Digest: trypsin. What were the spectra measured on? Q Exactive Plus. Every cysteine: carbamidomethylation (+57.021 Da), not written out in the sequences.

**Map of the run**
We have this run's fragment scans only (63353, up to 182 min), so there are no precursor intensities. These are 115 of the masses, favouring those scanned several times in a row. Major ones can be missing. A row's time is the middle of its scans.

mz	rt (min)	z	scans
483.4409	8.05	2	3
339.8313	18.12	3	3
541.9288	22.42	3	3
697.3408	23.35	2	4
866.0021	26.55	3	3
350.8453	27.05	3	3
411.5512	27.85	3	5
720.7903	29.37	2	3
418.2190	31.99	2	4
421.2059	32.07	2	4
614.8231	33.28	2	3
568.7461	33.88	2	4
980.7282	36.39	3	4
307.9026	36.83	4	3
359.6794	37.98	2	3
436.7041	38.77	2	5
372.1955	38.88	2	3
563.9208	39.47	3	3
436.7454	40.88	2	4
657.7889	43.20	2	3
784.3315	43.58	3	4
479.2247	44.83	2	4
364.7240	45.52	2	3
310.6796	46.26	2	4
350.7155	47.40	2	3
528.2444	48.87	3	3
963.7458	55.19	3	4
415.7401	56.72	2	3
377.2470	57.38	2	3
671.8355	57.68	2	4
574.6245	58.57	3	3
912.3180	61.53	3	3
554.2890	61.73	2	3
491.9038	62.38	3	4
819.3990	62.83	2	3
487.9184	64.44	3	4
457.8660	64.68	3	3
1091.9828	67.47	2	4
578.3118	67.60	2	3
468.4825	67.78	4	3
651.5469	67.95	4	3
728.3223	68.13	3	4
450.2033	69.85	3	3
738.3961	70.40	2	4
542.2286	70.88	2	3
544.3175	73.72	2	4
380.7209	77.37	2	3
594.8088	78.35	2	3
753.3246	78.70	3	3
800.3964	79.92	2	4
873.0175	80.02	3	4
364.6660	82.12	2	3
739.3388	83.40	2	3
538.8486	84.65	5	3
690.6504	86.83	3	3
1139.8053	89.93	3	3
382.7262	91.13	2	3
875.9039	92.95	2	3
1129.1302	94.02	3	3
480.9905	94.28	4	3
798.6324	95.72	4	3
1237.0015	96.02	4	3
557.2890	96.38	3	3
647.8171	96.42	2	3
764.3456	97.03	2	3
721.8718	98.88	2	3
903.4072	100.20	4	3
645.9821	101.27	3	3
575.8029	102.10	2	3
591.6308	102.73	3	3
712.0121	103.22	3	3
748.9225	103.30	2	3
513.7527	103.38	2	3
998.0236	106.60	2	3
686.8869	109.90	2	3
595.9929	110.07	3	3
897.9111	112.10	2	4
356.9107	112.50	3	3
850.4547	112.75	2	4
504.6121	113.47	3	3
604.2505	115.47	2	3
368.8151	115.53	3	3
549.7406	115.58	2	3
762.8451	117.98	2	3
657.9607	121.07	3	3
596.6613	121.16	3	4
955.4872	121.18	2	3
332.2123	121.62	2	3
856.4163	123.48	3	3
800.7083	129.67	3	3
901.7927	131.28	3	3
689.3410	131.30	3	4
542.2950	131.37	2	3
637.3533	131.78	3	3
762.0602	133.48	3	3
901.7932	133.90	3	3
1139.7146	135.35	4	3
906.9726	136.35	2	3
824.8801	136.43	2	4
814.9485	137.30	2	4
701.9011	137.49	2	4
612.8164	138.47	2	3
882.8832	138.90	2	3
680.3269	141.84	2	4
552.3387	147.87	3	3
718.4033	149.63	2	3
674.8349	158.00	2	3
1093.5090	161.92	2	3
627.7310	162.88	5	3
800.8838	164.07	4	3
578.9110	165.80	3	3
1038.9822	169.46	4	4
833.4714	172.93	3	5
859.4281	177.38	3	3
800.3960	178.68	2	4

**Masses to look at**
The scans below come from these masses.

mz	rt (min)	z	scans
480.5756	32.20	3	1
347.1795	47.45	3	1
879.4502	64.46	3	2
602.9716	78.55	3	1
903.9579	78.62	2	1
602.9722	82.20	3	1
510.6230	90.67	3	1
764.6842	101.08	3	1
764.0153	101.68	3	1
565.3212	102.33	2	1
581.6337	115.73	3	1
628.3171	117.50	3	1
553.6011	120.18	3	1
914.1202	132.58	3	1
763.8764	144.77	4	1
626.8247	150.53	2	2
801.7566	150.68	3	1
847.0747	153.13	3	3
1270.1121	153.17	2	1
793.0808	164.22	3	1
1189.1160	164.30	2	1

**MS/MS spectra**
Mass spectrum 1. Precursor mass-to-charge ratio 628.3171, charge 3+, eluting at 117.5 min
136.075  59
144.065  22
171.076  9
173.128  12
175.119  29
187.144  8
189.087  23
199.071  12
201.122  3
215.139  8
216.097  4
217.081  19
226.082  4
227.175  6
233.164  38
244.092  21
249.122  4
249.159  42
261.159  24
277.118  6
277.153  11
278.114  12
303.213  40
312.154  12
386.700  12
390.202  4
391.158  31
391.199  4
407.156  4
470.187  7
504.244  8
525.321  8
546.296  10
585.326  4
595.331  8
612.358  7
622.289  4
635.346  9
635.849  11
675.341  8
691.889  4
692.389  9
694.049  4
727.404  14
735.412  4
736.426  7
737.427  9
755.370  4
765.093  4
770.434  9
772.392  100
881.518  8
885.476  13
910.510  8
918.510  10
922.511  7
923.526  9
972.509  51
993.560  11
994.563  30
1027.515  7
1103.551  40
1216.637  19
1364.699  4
Best candidate: IYNEFLMSLPEQDKR (prob. 0.99)
Fragment matches: [(136.08, "immonium Y"), (173.13, "internal-SL-CO"), (175.12, "y1"), (201.12, "internal-SL"), (216.10, "internal-NE-CO"), (226.08, "internal-NE-H2O"), (233.16, "internal-FL-CO"), (244.09, "internal-NE"), (249.12, "internal-EF-CO"), (249.16, "a2"), (261.16, "internal-FL"), (277.12, "internal-EF"), (277.15, "b2"), (278.11, "internal-YN"), (303.21, "y2"), (386.70, "y6++"), (390.20, "internal-EFL"), (391.16, "internal-NEF"), (391.20, "b3"), (407.16, "internal-YNE"), (470.19, "internal-PEQD"), (504.24, "internal-NEFL"), (546.30, "y4"), (675.34, "y5"), (755.37, "y6-NH3"), (772.39, "y6"), (885.48, "y7"), (972.51, "y8"), (1103.55, "y9"), (1216.64, "y10")]

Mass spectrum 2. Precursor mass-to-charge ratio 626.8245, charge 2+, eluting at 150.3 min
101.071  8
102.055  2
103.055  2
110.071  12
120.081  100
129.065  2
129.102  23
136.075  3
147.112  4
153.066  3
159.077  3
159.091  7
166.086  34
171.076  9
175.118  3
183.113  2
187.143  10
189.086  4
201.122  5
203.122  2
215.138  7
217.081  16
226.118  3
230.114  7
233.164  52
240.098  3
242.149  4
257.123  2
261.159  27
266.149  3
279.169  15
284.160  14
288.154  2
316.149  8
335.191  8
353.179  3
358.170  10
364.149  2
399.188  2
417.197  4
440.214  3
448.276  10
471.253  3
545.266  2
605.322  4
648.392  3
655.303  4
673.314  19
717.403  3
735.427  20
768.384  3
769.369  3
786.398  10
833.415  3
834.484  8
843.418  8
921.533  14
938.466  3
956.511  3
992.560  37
Best candidate: TDVTQQLSTLF (prob. 0.99)
Fragment matches: [(101.07, "immonium Q"), (120.08, "immonium F"), (166.09, "y1"), (189.09, "a2"), (217.08, "b2"), (261.16, "y2-H2O"), (279.17, "y2"), (288.15, "a3"), (316.15, "b3"), (358.17, "internal-TQQ"), (399.19, "b4-H2O"), (417.20, "b4"), (471.25, "internal-TQQL"), (655.30, "b6-H2O"), (673.31, "b6"), (768.38, "b7-H2O"), (769.37, "b7-NH3"), (786.40, "b7")]

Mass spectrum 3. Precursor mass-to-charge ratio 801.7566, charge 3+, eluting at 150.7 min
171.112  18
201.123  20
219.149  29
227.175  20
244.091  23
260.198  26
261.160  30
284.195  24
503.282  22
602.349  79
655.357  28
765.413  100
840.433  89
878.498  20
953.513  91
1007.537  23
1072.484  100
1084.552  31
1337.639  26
Best candidate: FVASHIANILNSEELYVQDLK (prob. 0.99)
Fragment matches: [(171.11, "internal-VA"), (219.15, "a2"), (227.18, "internal-IL"), (244.09, "internal-QD"), (260.20, "y2"), (503.28, "y4"), (602.35, "y5"), (655.36, "b6"), (765.41, "y6"), (840.43, "b8"), (878.50, "y7"), (953.51, "b9"), (1007.54, "y8")]

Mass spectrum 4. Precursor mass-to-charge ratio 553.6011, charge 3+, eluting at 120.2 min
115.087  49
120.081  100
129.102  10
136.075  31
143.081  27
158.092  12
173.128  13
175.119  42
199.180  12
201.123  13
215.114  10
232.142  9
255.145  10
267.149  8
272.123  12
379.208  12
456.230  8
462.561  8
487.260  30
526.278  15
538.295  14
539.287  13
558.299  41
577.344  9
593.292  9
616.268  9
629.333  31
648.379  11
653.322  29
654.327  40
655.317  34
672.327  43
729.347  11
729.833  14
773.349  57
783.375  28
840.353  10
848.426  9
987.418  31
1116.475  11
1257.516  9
Best candidate: ISDGREAFQEFFGR (prob. 0.99)
Fragment matches: [(120.08, "immonium F"), (158.09, "y1-NH3"), (173.13, "a2"), (175.12, "y1"), (201.12, "b2"), (215.11, "y2-NH3"), (232.14, "y2"), (379.21, "y3"), (526.28, "y4"), (655.32, "y5"), (672.33, "y11++"), (729.35, "b7"), (729.83, "y12++"), (773.35, "y13++"), (783.38, "y6")]

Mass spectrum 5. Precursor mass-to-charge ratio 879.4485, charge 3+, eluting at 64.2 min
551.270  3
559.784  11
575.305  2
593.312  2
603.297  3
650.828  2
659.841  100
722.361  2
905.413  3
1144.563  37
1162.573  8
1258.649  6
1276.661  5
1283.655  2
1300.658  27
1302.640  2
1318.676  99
Best candidate: STRLVNWSCTLNSAISDIEVDKK (prob. 0.60)
Fragment matches: [(603.30, "b10++"), (650.83, "b11-H2O++"), (659.84, "b11++"), (1300.66, "b11-H2O"), (1318.68, "b11")]

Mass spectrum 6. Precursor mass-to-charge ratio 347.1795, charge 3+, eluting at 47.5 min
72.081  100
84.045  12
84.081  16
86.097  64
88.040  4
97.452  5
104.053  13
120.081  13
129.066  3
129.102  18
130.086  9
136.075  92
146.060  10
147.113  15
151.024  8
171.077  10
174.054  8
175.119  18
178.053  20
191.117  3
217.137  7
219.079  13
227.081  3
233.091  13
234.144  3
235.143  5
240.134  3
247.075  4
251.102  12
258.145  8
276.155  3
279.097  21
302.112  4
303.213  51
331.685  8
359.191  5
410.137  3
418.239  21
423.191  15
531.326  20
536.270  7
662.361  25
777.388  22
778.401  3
Best candidate: VYDMIDKR (prob. 0.99)
Fragment matches: [(72.08, "immonium V"), (84.08, "immonium K-NH3"), (86.10, "immonium L/I"), (88.04, "immonium D"), (104.05, "immonium M"), (136.08, "immonium Y"), (175.12, "y1"), (219.08, "internal-DM-CO"), (235.14, "a2"), (247.08, "internal-DM"), (251.10, "internal-YD-CO"), (279.10, "internal-YD"), (303.21, "y2"), (331.69, "y5++"), (410.14, "internal-YDM"), (418.24, "y3"), (531.33, "y4"), (662.36, "y5"), (777.39, "y6")]

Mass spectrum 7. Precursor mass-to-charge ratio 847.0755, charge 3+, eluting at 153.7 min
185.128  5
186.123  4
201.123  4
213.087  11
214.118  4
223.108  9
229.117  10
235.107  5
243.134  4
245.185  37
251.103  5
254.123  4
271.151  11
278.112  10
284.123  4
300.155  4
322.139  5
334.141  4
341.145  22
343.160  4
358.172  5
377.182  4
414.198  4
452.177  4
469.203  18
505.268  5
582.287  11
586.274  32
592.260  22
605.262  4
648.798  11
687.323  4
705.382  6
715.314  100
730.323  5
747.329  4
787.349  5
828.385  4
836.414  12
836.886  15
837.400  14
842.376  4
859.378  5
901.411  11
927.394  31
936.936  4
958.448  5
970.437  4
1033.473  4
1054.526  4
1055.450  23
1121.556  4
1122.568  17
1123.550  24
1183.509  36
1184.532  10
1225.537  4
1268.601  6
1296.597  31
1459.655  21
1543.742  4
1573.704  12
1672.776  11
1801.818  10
Best candidate: NRWEEPDQQLYNVEATSYALL (prob. 0.99)
Fragment matches: [(185.13, "internal-AL"), (186.12, "internal-NV-CO"), (213.09, "internal-PD"), (214.12, "internal-NV"), (223.11, "internal-SY-CO"), (229.12, "b3++"), (235.11, "internal-YA"), (245.19, "y2"), (251.10, "internal-SY"), (254.12, "b2-NH3"), (271.15, "b2"), (278.11, "internal-YN"), (300.16, "internal-VEA"), (322.14, "internal-SYA"), (341.15, "internal-PDQ"), (343.16, "internal-NVE"), (377.18, "internal-YNV"), (414.20, "internal-NVEA"), (469.20, "internal-PDQQ"), (582.29, "internal-PDQQL"), (586.27, "b4"), (592.26, "b9++"), (648.80, "b10++"), (687.32, "a5"), (715.31, "b5"), (730.32, "b11++"), (787.35, "b12++"), (828.39, "b13-NH3++"), (836.89, "b13++"), (901.41, "b14++"), (927.39, "b7"), (936.94, "b15++"), (1055.45, "b8"), (1183.51, "b9"), (1268.60, "a10"), (1296.60, "b10"), (1459.66, "b11"), (1573.70, "b12"), (1672.78, "b13"), (1801.82, "b14")]

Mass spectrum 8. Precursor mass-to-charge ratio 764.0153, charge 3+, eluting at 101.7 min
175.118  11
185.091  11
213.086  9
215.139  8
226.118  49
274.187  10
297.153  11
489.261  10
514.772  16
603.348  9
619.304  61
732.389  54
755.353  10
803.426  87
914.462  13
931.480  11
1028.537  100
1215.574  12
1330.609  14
Best candidate: VSTDGAEDGDSLDPQALSEEVR (prob. 0.90)
Fragment matches: [(175.12, "y1"), (185.09, "internal-DP-CO"), (213.09, "internal-DP"), (226.12, "internal-PQ"), (274.19, "y2"), (297.15, "internal-PQA"), (514.77, "y9++"), (619.30, "y5"), (732.39, "y6"), (803.43, "y7"), (914.46, "y8-NH3"), (931.48, "y8"), (1028.54, "y9")]

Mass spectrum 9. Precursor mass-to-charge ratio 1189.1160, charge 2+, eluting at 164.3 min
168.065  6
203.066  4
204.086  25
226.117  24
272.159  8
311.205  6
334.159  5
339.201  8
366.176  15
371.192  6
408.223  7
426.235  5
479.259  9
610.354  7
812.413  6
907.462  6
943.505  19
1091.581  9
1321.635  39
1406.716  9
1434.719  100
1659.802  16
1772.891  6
Best candidate: IADALASAAGHLDDLPGALSALSDL (prob. 0.90)
Fragment matches: [(203.07, "internal-SD"), (226.12, "internal-PGA"), (272.16, "a3"), (334.16, "y3"), (339.20, "internal-LPGA"), (366.18, "internal-HLD"), (371.19, "b4"), (426.24, "internal-PGALS"), (943.51, "y10"), (1091.58, "b12"), (1321.64, "b14"), (1406.72, "a15"), (1434.72, "b15"), (1772.89, "b19")]

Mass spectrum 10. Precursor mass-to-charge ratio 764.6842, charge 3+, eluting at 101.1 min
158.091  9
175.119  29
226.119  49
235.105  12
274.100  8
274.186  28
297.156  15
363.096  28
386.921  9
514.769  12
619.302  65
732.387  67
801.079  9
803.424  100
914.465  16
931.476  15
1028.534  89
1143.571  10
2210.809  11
Best candidate: VSTDGAEDGDSLDPQALSEEVR isolated at M+2 (prob. 0.90)
Fragment matches: [(158.09, "y1-NH3"), (175.12, "y1"), (226.12, "internal-PQ"), (274.10, "internal-TDG"), (274.19, "y2"), (297.16, "internal-PQA"), (514.77, "y9++"), (619.30, "y5"), (732.39, "y6"), (803.42, "y7"), (931.48, "y8"), (1028.53, "y9"), (1143.57, "y10")]

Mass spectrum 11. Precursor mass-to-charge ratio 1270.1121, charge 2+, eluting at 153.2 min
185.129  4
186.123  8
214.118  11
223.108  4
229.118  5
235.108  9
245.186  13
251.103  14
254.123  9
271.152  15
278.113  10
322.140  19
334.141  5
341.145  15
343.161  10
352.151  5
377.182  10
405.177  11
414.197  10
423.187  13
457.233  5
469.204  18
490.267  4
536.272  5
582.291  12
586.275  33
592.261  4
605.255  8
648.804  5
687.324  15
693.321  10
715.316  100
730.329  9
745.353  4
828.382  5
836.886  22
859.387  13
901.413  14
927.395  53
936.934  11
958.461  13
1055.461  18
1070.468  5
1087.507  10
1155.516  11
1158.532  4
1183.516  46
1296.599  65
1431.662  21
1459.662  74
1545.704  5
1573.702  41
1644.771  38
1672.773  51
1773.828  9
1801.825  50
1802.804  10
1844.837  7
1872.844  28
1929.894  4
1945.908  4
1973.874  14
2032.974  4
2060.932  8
The same neutral mass as scan 7, at another charge and at about the same time. Shared peaks include scan 7's b11++, b12, b13, b13++, b14, b14++, b15++ and y2.
Best candidate: NRWEEPDQQLYNVEATSYALL (prob. 0.99)
Fragment matches: [(185.13, "internal-AL"), (186.12, "internal-NV-CO"), (214.12, "internal-NV"), (223.11, "internal-SY-CO"), (229.12, "internal-VE"), (235.11, "internal-YA"), (245.19, "y2"), (251.10, "internal-SY"), (254.12, "b2-NH3"), (271.15, "b2"), (278.11, "internal-YN"), (322.14, "internal-SYA"), (334.14, "internal-TSY-H2O"), (341.15, "internal-PDQ"), (343.16, "internal-NVE"), (352.15, "internal-TSY"), (377.18, "internal-YNV"), (414.20, "internal-NVEA"), (423.19, "internal-ATSY"), (457.23, "b3"), (469.20, "internal-PDQQ"), (490.27, "internal-LYNV"), (582.29, "internal-PDQQL"), (586.28, "b4"), (648.80, "b10++"), (687.32, "a5"), (715.32, "b5"), (730.33, "b11++"), (745.35, "internal-PDQQLY"), (828.38, "b13-NH3++"), (836.89, "b13++"), (901.41, "b14++"), (927.40, "b7"), (936.93, "b15++"), (1055.46, "b8"), (1155.52, "a9"), (1183.52, "b9"), (1296.60, "b10"), (1431.66, "a11"), (1459.66, "b11"), (1545.70, "a12"), (1573.70, "b12"), (1644.77, "a13"), (1672.77, "b13"), (1773.83, "a14"), (1801.83, "b14"), (1872.84, "b15"), (2060.93, "b17")]

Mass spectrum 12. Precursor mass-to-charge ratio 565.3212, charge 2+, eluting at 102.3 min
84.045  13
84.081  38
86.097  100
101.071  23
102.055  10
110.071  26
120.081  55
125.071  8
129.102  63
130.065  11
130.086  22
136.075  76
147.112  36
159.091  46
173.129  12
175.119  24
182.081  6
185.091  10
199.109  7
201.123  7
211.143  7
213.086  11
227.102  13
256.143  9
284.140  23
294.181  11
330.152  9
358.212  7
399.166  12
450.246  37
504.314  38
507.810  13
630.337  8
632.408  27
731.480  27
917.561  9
Best candidate: DPWVKPLFK (prob. 0.99)
Fragment matches: [(84.08, "immonium K-NH3"), (86.10, "immonium L/I"), (120.08, "immonium F"), (129.10, "y1-H2O"), (130.09, "y1-NH3"), (147.11, "y1"), (159.09, "immonium W"), (185.09, "a2"), (211.14, "internal-PL"), (213.09, "b2"), (256.14, "internal-PW-CO"), (284.14, "internal-PW"), (294.18, "y2"), (358.21, "internal-PLF"), (399.17, "b3"), (504.31, "y4"), (507.81, "y8++"), (632.41, "y5"), (731.48, "y6"), (917.56, "y7")]

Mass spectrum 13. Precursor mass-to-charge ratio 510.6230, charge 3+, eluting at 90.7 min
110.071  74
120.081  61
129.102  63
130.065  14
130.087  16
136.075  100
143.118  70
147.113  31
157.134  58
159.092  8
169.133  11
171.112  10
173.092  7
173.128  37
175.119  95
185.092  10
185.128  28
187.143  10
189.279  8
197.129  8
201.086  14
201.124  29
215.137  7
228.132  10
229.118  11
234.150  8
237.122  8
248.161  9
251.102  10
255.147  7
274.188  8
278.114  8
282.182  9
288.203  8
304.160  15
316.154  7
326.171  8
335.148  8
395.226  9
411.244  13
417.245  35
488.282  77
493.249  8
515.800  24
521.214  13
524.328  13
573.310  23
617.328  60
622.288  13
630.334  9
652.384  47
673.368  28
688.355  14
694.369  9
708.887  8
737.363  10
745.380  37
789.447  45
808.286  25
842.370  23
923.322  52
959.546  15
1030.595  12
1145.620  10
Best candidate: LASLDAGLHQLHVR (prob. 0.99)
Fragment matches: [(110.07, "immonium H"), (157.13, "a2"), (175.12, "y1"), (185.13, "b2"), (274.19, "y2"), (395.23, "y6++"), (411.24, "y3"), (515.80, "y9++"), (524.33, "y4"), (573.31, "y10++"), (652.38, "y5"), (673.37, "y12++"), (708.89, "y13++"), (789.45, "y6"), (959.55, "y8"), (1030.60, "y9"), (1145.62, "y10")]

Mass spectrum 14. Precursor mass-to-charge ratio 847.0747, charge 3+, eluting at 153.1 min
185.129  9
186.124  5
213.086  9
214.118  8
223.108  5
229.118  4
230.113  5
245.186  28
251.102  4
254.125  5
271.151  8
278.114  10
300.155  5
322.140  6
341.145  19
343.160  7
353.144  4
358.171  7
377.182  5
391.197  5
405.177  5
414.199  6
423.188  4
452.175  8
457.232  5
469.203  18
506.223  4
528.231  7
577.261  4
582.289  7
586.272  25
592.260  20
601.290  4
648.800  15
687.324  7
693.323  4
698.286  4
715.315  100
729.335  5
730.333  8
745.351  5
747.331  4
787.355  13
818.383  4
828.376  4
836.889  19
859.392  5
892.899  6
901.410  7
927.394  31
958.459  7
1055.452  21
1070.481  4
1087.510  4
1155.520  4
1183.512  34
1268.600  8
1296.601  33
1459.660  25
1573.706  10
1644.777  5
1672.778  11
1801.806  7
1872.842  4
Same precursor as scan 7. Shared peaks include that scan's b11++, b12, b12++, b13, b13++, b14, b14++ and y2.
Best candidate: NRWEEPDQQLYNVEATSYALL (prob. 0.99)
Fragment matches: [(185.13, "internal-AL"), (186.12, "internal-NV-CO"), (213.09, "internal-PD"), (214.12, "internal-NV"), (223.11, "internal-SY-CO"), (229.12, "b3++"), (245.19, "y2"), (251.10, "internal-SY"), (254.13, "b2-NH3"), (271.15, "b2"), (278.11, "internal-YN"), (300.16, "internal-VEA"), (322.14, "internal-SYA"), (341.15, "internal-PDQ"), (343.16, "internal-NVE"), (377.18, "internal-YNV"), (391.20, "internal-LYN"), (414.20, "internal-NVEA"), (423.19, "internal-ATSY"), (457.23, "b3"), (469.20, "internal-PDQQ"), (506.22, "internal-YNVE"), (528.23, "b8++"), (582.29, "internal-PDQQL"), (586.27, "b4"), (592.26, "b9++"), (648.80, "b10++"), (687.32, "a5"), (698.29, "b5-NH3"), (715.32, "b5"), (730.33, "b11++"), (745.35, "internal-PDQQLY"), (787.36, "b12++"), (828.38, "b13-NH3++"), (836.89, "b13++"), (892.90, "b14-NH3++"), (901.41, "b14++"), (927.39, "b7"), (1055.45, "b8"), (1155.52, "a9"), (1183.51, "b9"), (1268.60, "a10"), (1296.60, "b10"), (1459.66, "b11"), (1573.71, "b12"), (1644.78, "a13"), (1672.78, "b13"), (1801.81, "b14"), (1872.84, "b15")]

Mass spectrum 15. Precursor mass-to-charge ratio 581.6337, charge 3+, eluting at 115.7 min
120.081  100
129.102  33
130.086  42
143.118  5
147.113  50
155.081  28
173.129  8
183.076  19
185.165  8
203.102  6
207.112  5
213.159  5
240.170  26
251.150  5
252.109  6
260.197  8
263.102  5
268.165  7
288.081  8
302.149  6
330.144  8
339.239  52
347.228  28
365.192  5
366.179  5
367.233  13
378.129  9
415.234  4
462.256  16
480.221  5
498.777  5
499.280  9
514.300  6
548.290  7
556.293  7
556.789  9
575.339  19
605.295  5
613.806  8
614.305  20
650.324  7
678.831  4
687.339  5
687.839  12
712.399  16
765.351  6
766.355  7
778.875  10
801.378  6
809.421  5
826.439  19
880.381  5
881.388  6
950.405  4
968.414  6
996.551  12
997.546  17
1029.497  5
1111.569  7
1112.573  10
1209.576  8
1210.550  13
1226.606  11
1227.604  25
Best candidate: no confident match

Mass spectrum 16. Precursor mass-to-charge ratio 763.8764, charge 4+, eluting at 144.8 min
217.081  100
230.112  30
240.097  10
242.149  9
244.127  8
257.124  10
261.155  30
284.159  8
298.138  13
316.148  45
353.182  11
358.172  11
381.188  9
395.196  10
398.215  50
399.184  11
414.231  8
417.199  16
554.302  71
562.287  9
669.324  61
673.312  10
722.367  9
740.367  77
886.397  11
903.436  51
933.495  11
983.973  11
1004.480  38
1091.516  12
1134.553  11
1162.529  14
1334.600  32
Against scan 2, this peptide measures about 1799.84 Da heavier. The peaks in common include that scan's b2, b3, b4 and b6.
Best candidate: TDVTQQLSTLFQDKLGDASTYADGVHNK (prob. 0.99)
Fragment matches: [(217.08, "b2"), (230.11, "internal-TQ"), (242.15, "internal-QL"), (244.13, "y2-NH3"), (257.12, "internal-QQ"), (261.16, "y2"), (298.14, "b3-H2O"), (316.15, "b3"), (358.17, "internal-TQQ"), (381.19, "y3-NH3"), (398.22, "y3"), (399.18, "b4-H2O"), (414.23, "internal-DKLG"), (417.20, "b4"), (554.30, "y5"), (669.32, "y6"), (673.31, "b6"), (722.37, "y7-H2O"), (740.37, "y7"), (886.40, "y8-NH3"), (903.44, "y8"), (1004.48, "y9"), (1091.52, "y10"), (1162.53, "y11"), (1334.60, "y13")]

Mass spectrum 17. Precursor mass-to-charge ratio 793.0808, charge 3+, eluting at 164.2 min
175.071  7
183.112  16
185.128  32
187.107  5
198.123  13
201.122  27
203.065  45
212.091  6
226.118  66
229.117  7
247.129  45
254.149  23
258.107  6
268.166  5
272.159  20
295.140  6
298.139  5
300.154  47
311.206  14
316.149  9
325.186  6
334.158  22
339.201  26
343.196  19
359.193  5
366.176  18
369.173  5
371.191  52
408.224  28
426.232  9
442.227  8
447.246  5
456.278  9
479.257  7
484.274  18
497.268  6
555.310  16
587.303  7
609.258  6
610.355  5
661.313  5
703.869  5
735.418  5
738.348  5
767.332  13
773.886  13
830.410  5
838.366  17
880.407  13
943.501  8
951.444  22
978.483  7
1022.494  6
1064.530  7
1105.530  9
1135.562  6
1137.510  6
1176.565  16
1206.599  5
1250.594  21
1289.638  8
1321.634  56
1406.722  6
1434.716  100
Same neutral mass as scan 9, at another charge and at about the same time. Recurring here: that scan's b4, b14, b15, y3 and y10.
Best candidate: IADALASAAGHLDDLPGALSALSDL (prob. 0.99)
Fragment matches: [(175.07, "internal-SD-CO"), (183.11, "internal-LS-H2O"), (185.13, "b2"), (201.12, "internal-LS"), (203.07, "internal-SD"), (226.12, "internal-PGA"), (229.12, "y2-H2O"), (247.13, "y2"), (258.11, "internal-ADA"), (268.17, "internal-LPG"), (272.16, "a3"), (300.15, "b3"), (316.15, "y3-H2O"), (334.16, "y3"), (339.20, "internal-LPGA"), (343.20, "a4"), (359.19, "internal-SALS"), (366.18, "internal-HLD"), (371.19, "b4"), (426.23, "internal-PGALS"), (447.25, "y4"), (456.28, "a5"), (484.27, "b5"), (497.27, "internal-PGALSA"), (555.31, "b6"), (587.30, "y6-H2O"), (661.31, "b14++"), (830.41, "b18++"), (943.50, "y10"), (978.48, "b11"), (1206.60, "b13"), (1321.63, "b14"), (1406.72, "a15"), (1434.72, "b15")]

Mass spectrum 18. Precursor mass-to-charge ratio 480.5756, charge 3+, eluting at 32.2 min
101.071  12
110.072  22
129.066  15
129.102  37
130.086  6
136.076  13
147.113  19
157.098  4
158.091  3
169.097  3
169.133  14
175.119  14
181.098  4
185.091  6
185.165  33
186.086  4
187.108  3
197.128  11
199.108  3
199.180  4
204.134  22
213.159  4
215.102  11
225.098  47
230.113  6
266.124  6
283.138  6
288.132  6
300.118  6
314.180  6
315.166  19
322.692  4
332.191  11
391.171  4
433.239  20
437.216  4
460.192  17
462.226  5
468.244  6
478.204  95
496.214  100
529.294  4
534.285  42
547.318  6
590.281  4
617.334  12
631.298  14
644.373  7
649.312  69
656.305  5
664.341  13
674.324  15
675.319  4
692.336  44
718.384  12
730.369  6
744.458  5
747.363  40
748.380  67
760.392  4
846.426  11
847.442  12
Best candidate: HSPSSPVVDTTQGK (prob. 0.99)
Fragment matches: [(101.07, "immonium Q"), (110.07, "immonium H"), (129.10, "y1-H2O"), (130.09, "y1-NH3"), (147.11, "y1"), (157.10, "internal-SP-CO"), (158.09, "internal-QG-CO"), (169.13, "internal-PV-CO"), (185.09, "internal-SP"), (186.09, "internal-QG"), (187.11, "y2-NH3"), (197.13, "internal-PV"), (204.13, "y2"), (215.10, "internal-VD"), (225.10, "b2"), (230.11, "internal-TQ"), (288.13, "b6-H2O++"), (314.18, "y3-H2O"), (315.17, "y3-NH3"), (332.19, "y3"), (391.17, "b4-H2O"), (433.24, "y4"), (468.24, "internal-PSSPV"), (478.20, "b5-H2O"), (496.21, "b5"), (534.29, "y5"), (631.30, "y6-H2O"), (649.31, "y6"), (664.34, "a7"), (674.32, "b7-H2O"), (692.34, "b7"), (730.37, "y7-H2O"), (748.38, "y7"), (847.44, "y8")]

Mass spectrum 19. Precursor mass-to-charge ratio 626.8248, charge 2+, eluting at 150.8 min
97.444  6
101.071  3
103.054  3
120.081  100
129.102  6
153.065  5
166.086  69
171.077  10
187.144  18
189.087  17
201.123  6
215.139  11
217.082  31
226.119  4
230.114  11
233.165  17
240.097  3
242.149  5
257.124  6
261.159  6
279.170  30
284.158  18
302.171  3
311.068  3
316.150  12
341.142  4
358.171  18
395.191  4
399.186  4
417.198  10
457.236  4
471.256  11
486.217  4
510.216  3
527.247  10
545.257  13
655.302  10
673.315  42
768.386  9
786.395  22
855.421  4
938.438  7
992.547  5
Same precursor as scan 2. Recurring here: scan 2's b2, b3, b4, b6, b7, y1 and y2.
Best candidate: TDVTQQLSTLF (prob. 0.99)
Fragment matches: [(101.07, "immonium Q"), (120.08, "immonium F"), (166.09, "y1"), (187.14, "internal-TL-CO"), (189.09, "a2"), (201.12, "internal-VT"), (215.14, "internal-TL"), (217.08, "b2"), (230.11, "internal-TQ"), (242.15, "internal-QL"), (257.12, "internal-QQ"), (261.16, "y2-H2O"), (279.17, "y2"), (284.16, "internal-LST-H2O"), (302.17, "internal-LST"), (316.15, "b3"), (358.17, "internal-TQQ"), (399.19, "b4-H2O"), (417.20, "b4"), (457.24, "internal-VTQQ"), (471.26, "internal-TQQL"), (527.25, "b5-H2O"), (545.26, "b5"), (655.30, "b6-H2O"), (673.32, "b6"), (768.39, "b7-H2O"), (786.40, "b7"), (855.42, "b8-H2O")]

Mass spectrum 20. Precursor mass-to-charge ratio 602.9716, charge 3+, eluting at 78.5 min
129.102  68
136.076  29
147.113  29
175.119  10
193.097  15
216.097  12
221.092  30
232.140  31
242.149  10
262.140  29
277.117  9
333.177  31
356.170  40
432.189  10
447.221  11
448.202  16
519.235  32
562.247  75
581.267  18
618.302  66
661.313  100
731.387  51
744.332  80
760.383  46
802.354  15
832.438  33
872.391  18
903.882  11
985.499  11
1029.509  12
Best candidate: FAHYVITSQVVNN[Deamidated]ADK (prob. 0.60); else FAHYVITSQVVN[Deamidated]NADK (prob. 0.40)
Same sequence; the site is what is uncertain.
Fragment matches (best match): [(129.10, "y1-H2O"), (136.08, "immonium Y"), (147.11, "y1"), (216.10, "internal-SQ"), (262.14, "y2"), (333.18, "y3"), (356.17, "b3"), (448.20, "y4"), (519.24, "b4"), (562.25, "y5"), (618.30, "b5"), (661.31, "y6"), (731.39, "b6"), (760.38, "y7"), (832.44, "b7"), (1029.51, "b9-H2O")]

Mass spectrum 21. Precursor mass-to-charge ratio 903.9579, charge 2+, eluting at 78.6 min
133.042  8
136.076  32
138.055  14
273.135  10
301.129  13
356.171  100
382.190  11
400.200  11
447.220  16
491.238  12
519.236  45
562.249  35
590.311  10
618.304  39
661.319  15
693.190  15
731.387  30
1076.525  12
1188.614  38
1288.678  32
Best candidate: FAHYVITSQVVN[Deamidated]NADK (prob. 0.85)
Fragment matches: [(136.08, "immonium Y"), (273.14, "internal-HY-CO"), (301.13, "internal-HY"), (356.17, "b3"), (400.20, "internal-HYV"), (447.22, "y4"), (491.24, "a4"), (519.24, "b4"), (562.25, "y5"), (590.31, "a5"), (618.30, "b5"), (661.32, "y6"), (731.39, "b6"), (1076.53, "y10"), (1288.68, "y12")]

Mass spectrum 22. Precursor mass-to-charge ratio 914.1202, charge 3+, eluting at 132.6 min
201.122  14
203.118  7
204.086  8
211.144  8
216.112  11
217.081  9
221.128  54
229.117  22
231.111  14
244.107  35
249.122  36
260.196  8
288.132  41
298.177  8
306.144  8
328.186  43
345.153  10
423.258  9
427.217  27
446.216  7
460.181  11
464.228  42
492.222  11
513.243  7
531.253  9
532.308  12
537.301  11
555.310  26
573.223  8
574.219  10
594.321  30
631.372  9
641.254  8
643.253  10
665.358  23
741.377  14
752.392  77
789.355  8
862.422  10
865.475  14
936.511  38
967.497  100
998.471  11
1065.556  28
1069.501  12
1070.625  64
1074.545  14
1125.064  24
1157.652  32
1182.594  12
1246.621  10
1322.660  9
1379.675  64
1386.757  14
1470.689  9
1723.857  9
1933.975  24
Best candidate: FTGWTDVPLSEKGEQEAISAGNYLK (prob. 0.99)
Fragment matches: [(201.12, "internal-LS"), (211.14, "internal-PL"), (216.11, "internal-GW-CO"), (217.08, "internal-TD"), (221.13, "a2"), (231.11, "b2-H2O"), (244.11, "internal-GW"), (249.12, "b2"), (260.20, "y2"), (288.13, "b3-H2O"), (298.18, "internal-PLS"), (306.14, "b3"), (345.15, "internal-TGW"), (423.26, "y3"), (427.22, "internal-PLSE"), (460.18, "internal-GWTD"), (464.23, "a4"), (492.22, "b4"), (537.30, "y4"), (555.31, "internal-PLSEK"), (594.32, "y5"), (665.36, "y6"), (752.39, "y7"), (789.36, "b7-H2O"), (862.42, "y16++"), (865.48, "y8"), (936.51, "y9"), (967.50, "y18++"), (1065.56, "y10"), (1074.55, "y20++"), (1125.06, "y21++"), (1246.62, "y23++"), (1322.66, "y12"), (1379.68, "y13"), (1723.86, "y16"), (1933.98, "y18")]

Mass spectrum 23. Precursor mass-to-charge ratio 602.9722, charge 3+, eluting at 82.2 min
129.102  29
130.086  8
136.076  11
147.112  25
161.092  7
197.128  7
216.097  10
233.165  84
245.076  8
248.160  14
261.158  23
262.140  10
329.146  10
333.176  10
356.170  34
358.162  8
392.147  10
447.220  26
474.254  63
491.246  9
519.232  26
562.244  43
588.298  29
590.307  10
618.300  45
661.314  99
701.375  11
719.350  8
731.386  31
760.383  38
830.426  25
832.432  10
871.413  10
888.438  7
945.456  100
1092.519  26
The same neutral mass as scan 21, at another charge, but 4 min later. Shared peaks include that scan's b3, b4, b5, b6, y4, y5 and y6.
Best candidate: FAHYVITSQVVN[Deamidated]NADK (prob. 0.90); else FAHYVITSQVVNN[Deamidated]ADK (prob. 0.05)
Same sequence; the site is what is uncertain.
Fragment matches (best match): [(129.10, "y1-H2O"), (130.09, "y1-NH3"), (136.08, "immonium Y"), (147.11, "y1"), (216.10, "internal-SQ"), (262.14, "y2"), (329.15, "internal-VN[Deamidated]N"), (333.18, "y3"), (356.17, "b3"), (447.22, "y4"), (519.23, "b4"), (562.24, "y5"), (590.31, "a5"), (618.30, "b5"), (661.31, "y6"), (731.39, "b6"), (760.38, "y7"), (830.43, "y15++"), (832.43, "b7"), (871.41, "y8-NH3"), (888.44, "y8")]

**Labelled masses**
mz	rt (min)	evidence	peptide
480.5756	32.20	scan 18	HSPSSPVVDTTQGK
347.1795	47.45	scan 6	VYDMIDKR
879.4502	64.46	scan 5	STRLVNWSCTLNSAISDIEVDKK (uncertain)
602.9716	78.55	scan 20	FAHYVITSQVVNN[Deamidated]ADK (site uncertain)
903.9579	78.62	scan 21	FAHYVITSQVVN[Deamidated]NADK
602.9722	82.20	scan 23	FAHYVITSQVVN[Deamidated]NADK (site uncertain)
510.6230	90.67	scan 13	LASLDAGLHQLHVR
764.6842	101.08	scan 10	VSTDGAEDGDSLDPQALSEEVR isolated at M+2
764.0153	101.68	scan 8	VSTDGAEDGDSLDPQALSEEVR
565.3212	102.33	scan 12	DPWVKPLFK
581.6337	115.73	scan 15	unlabelled
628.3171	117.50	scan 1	IYNEFLMSLPEQDKR
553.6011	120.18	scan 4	ISDGREAFQEFFGR
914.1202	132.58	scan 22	FTGWTDVPLSEKGEQEAISAGNYLK
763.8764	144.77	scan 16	TDVTQQLSTLFQDKLGDASTYADGVHNK
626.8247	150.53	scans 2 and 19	TDVTQQLSTLF
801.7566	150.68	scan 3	FVASHIANILNSEELYVQDLK
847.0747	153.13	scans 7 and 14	NRWEEPDQQLYNVEATSYALL
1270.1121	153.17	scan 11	NRWEEPDQQLYNVEATSYALL
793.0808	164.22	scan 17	IADALASAAGHLDDLPGALSALSDL
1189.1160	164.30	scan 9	IADALASAAGHLDDLPGALSALSDL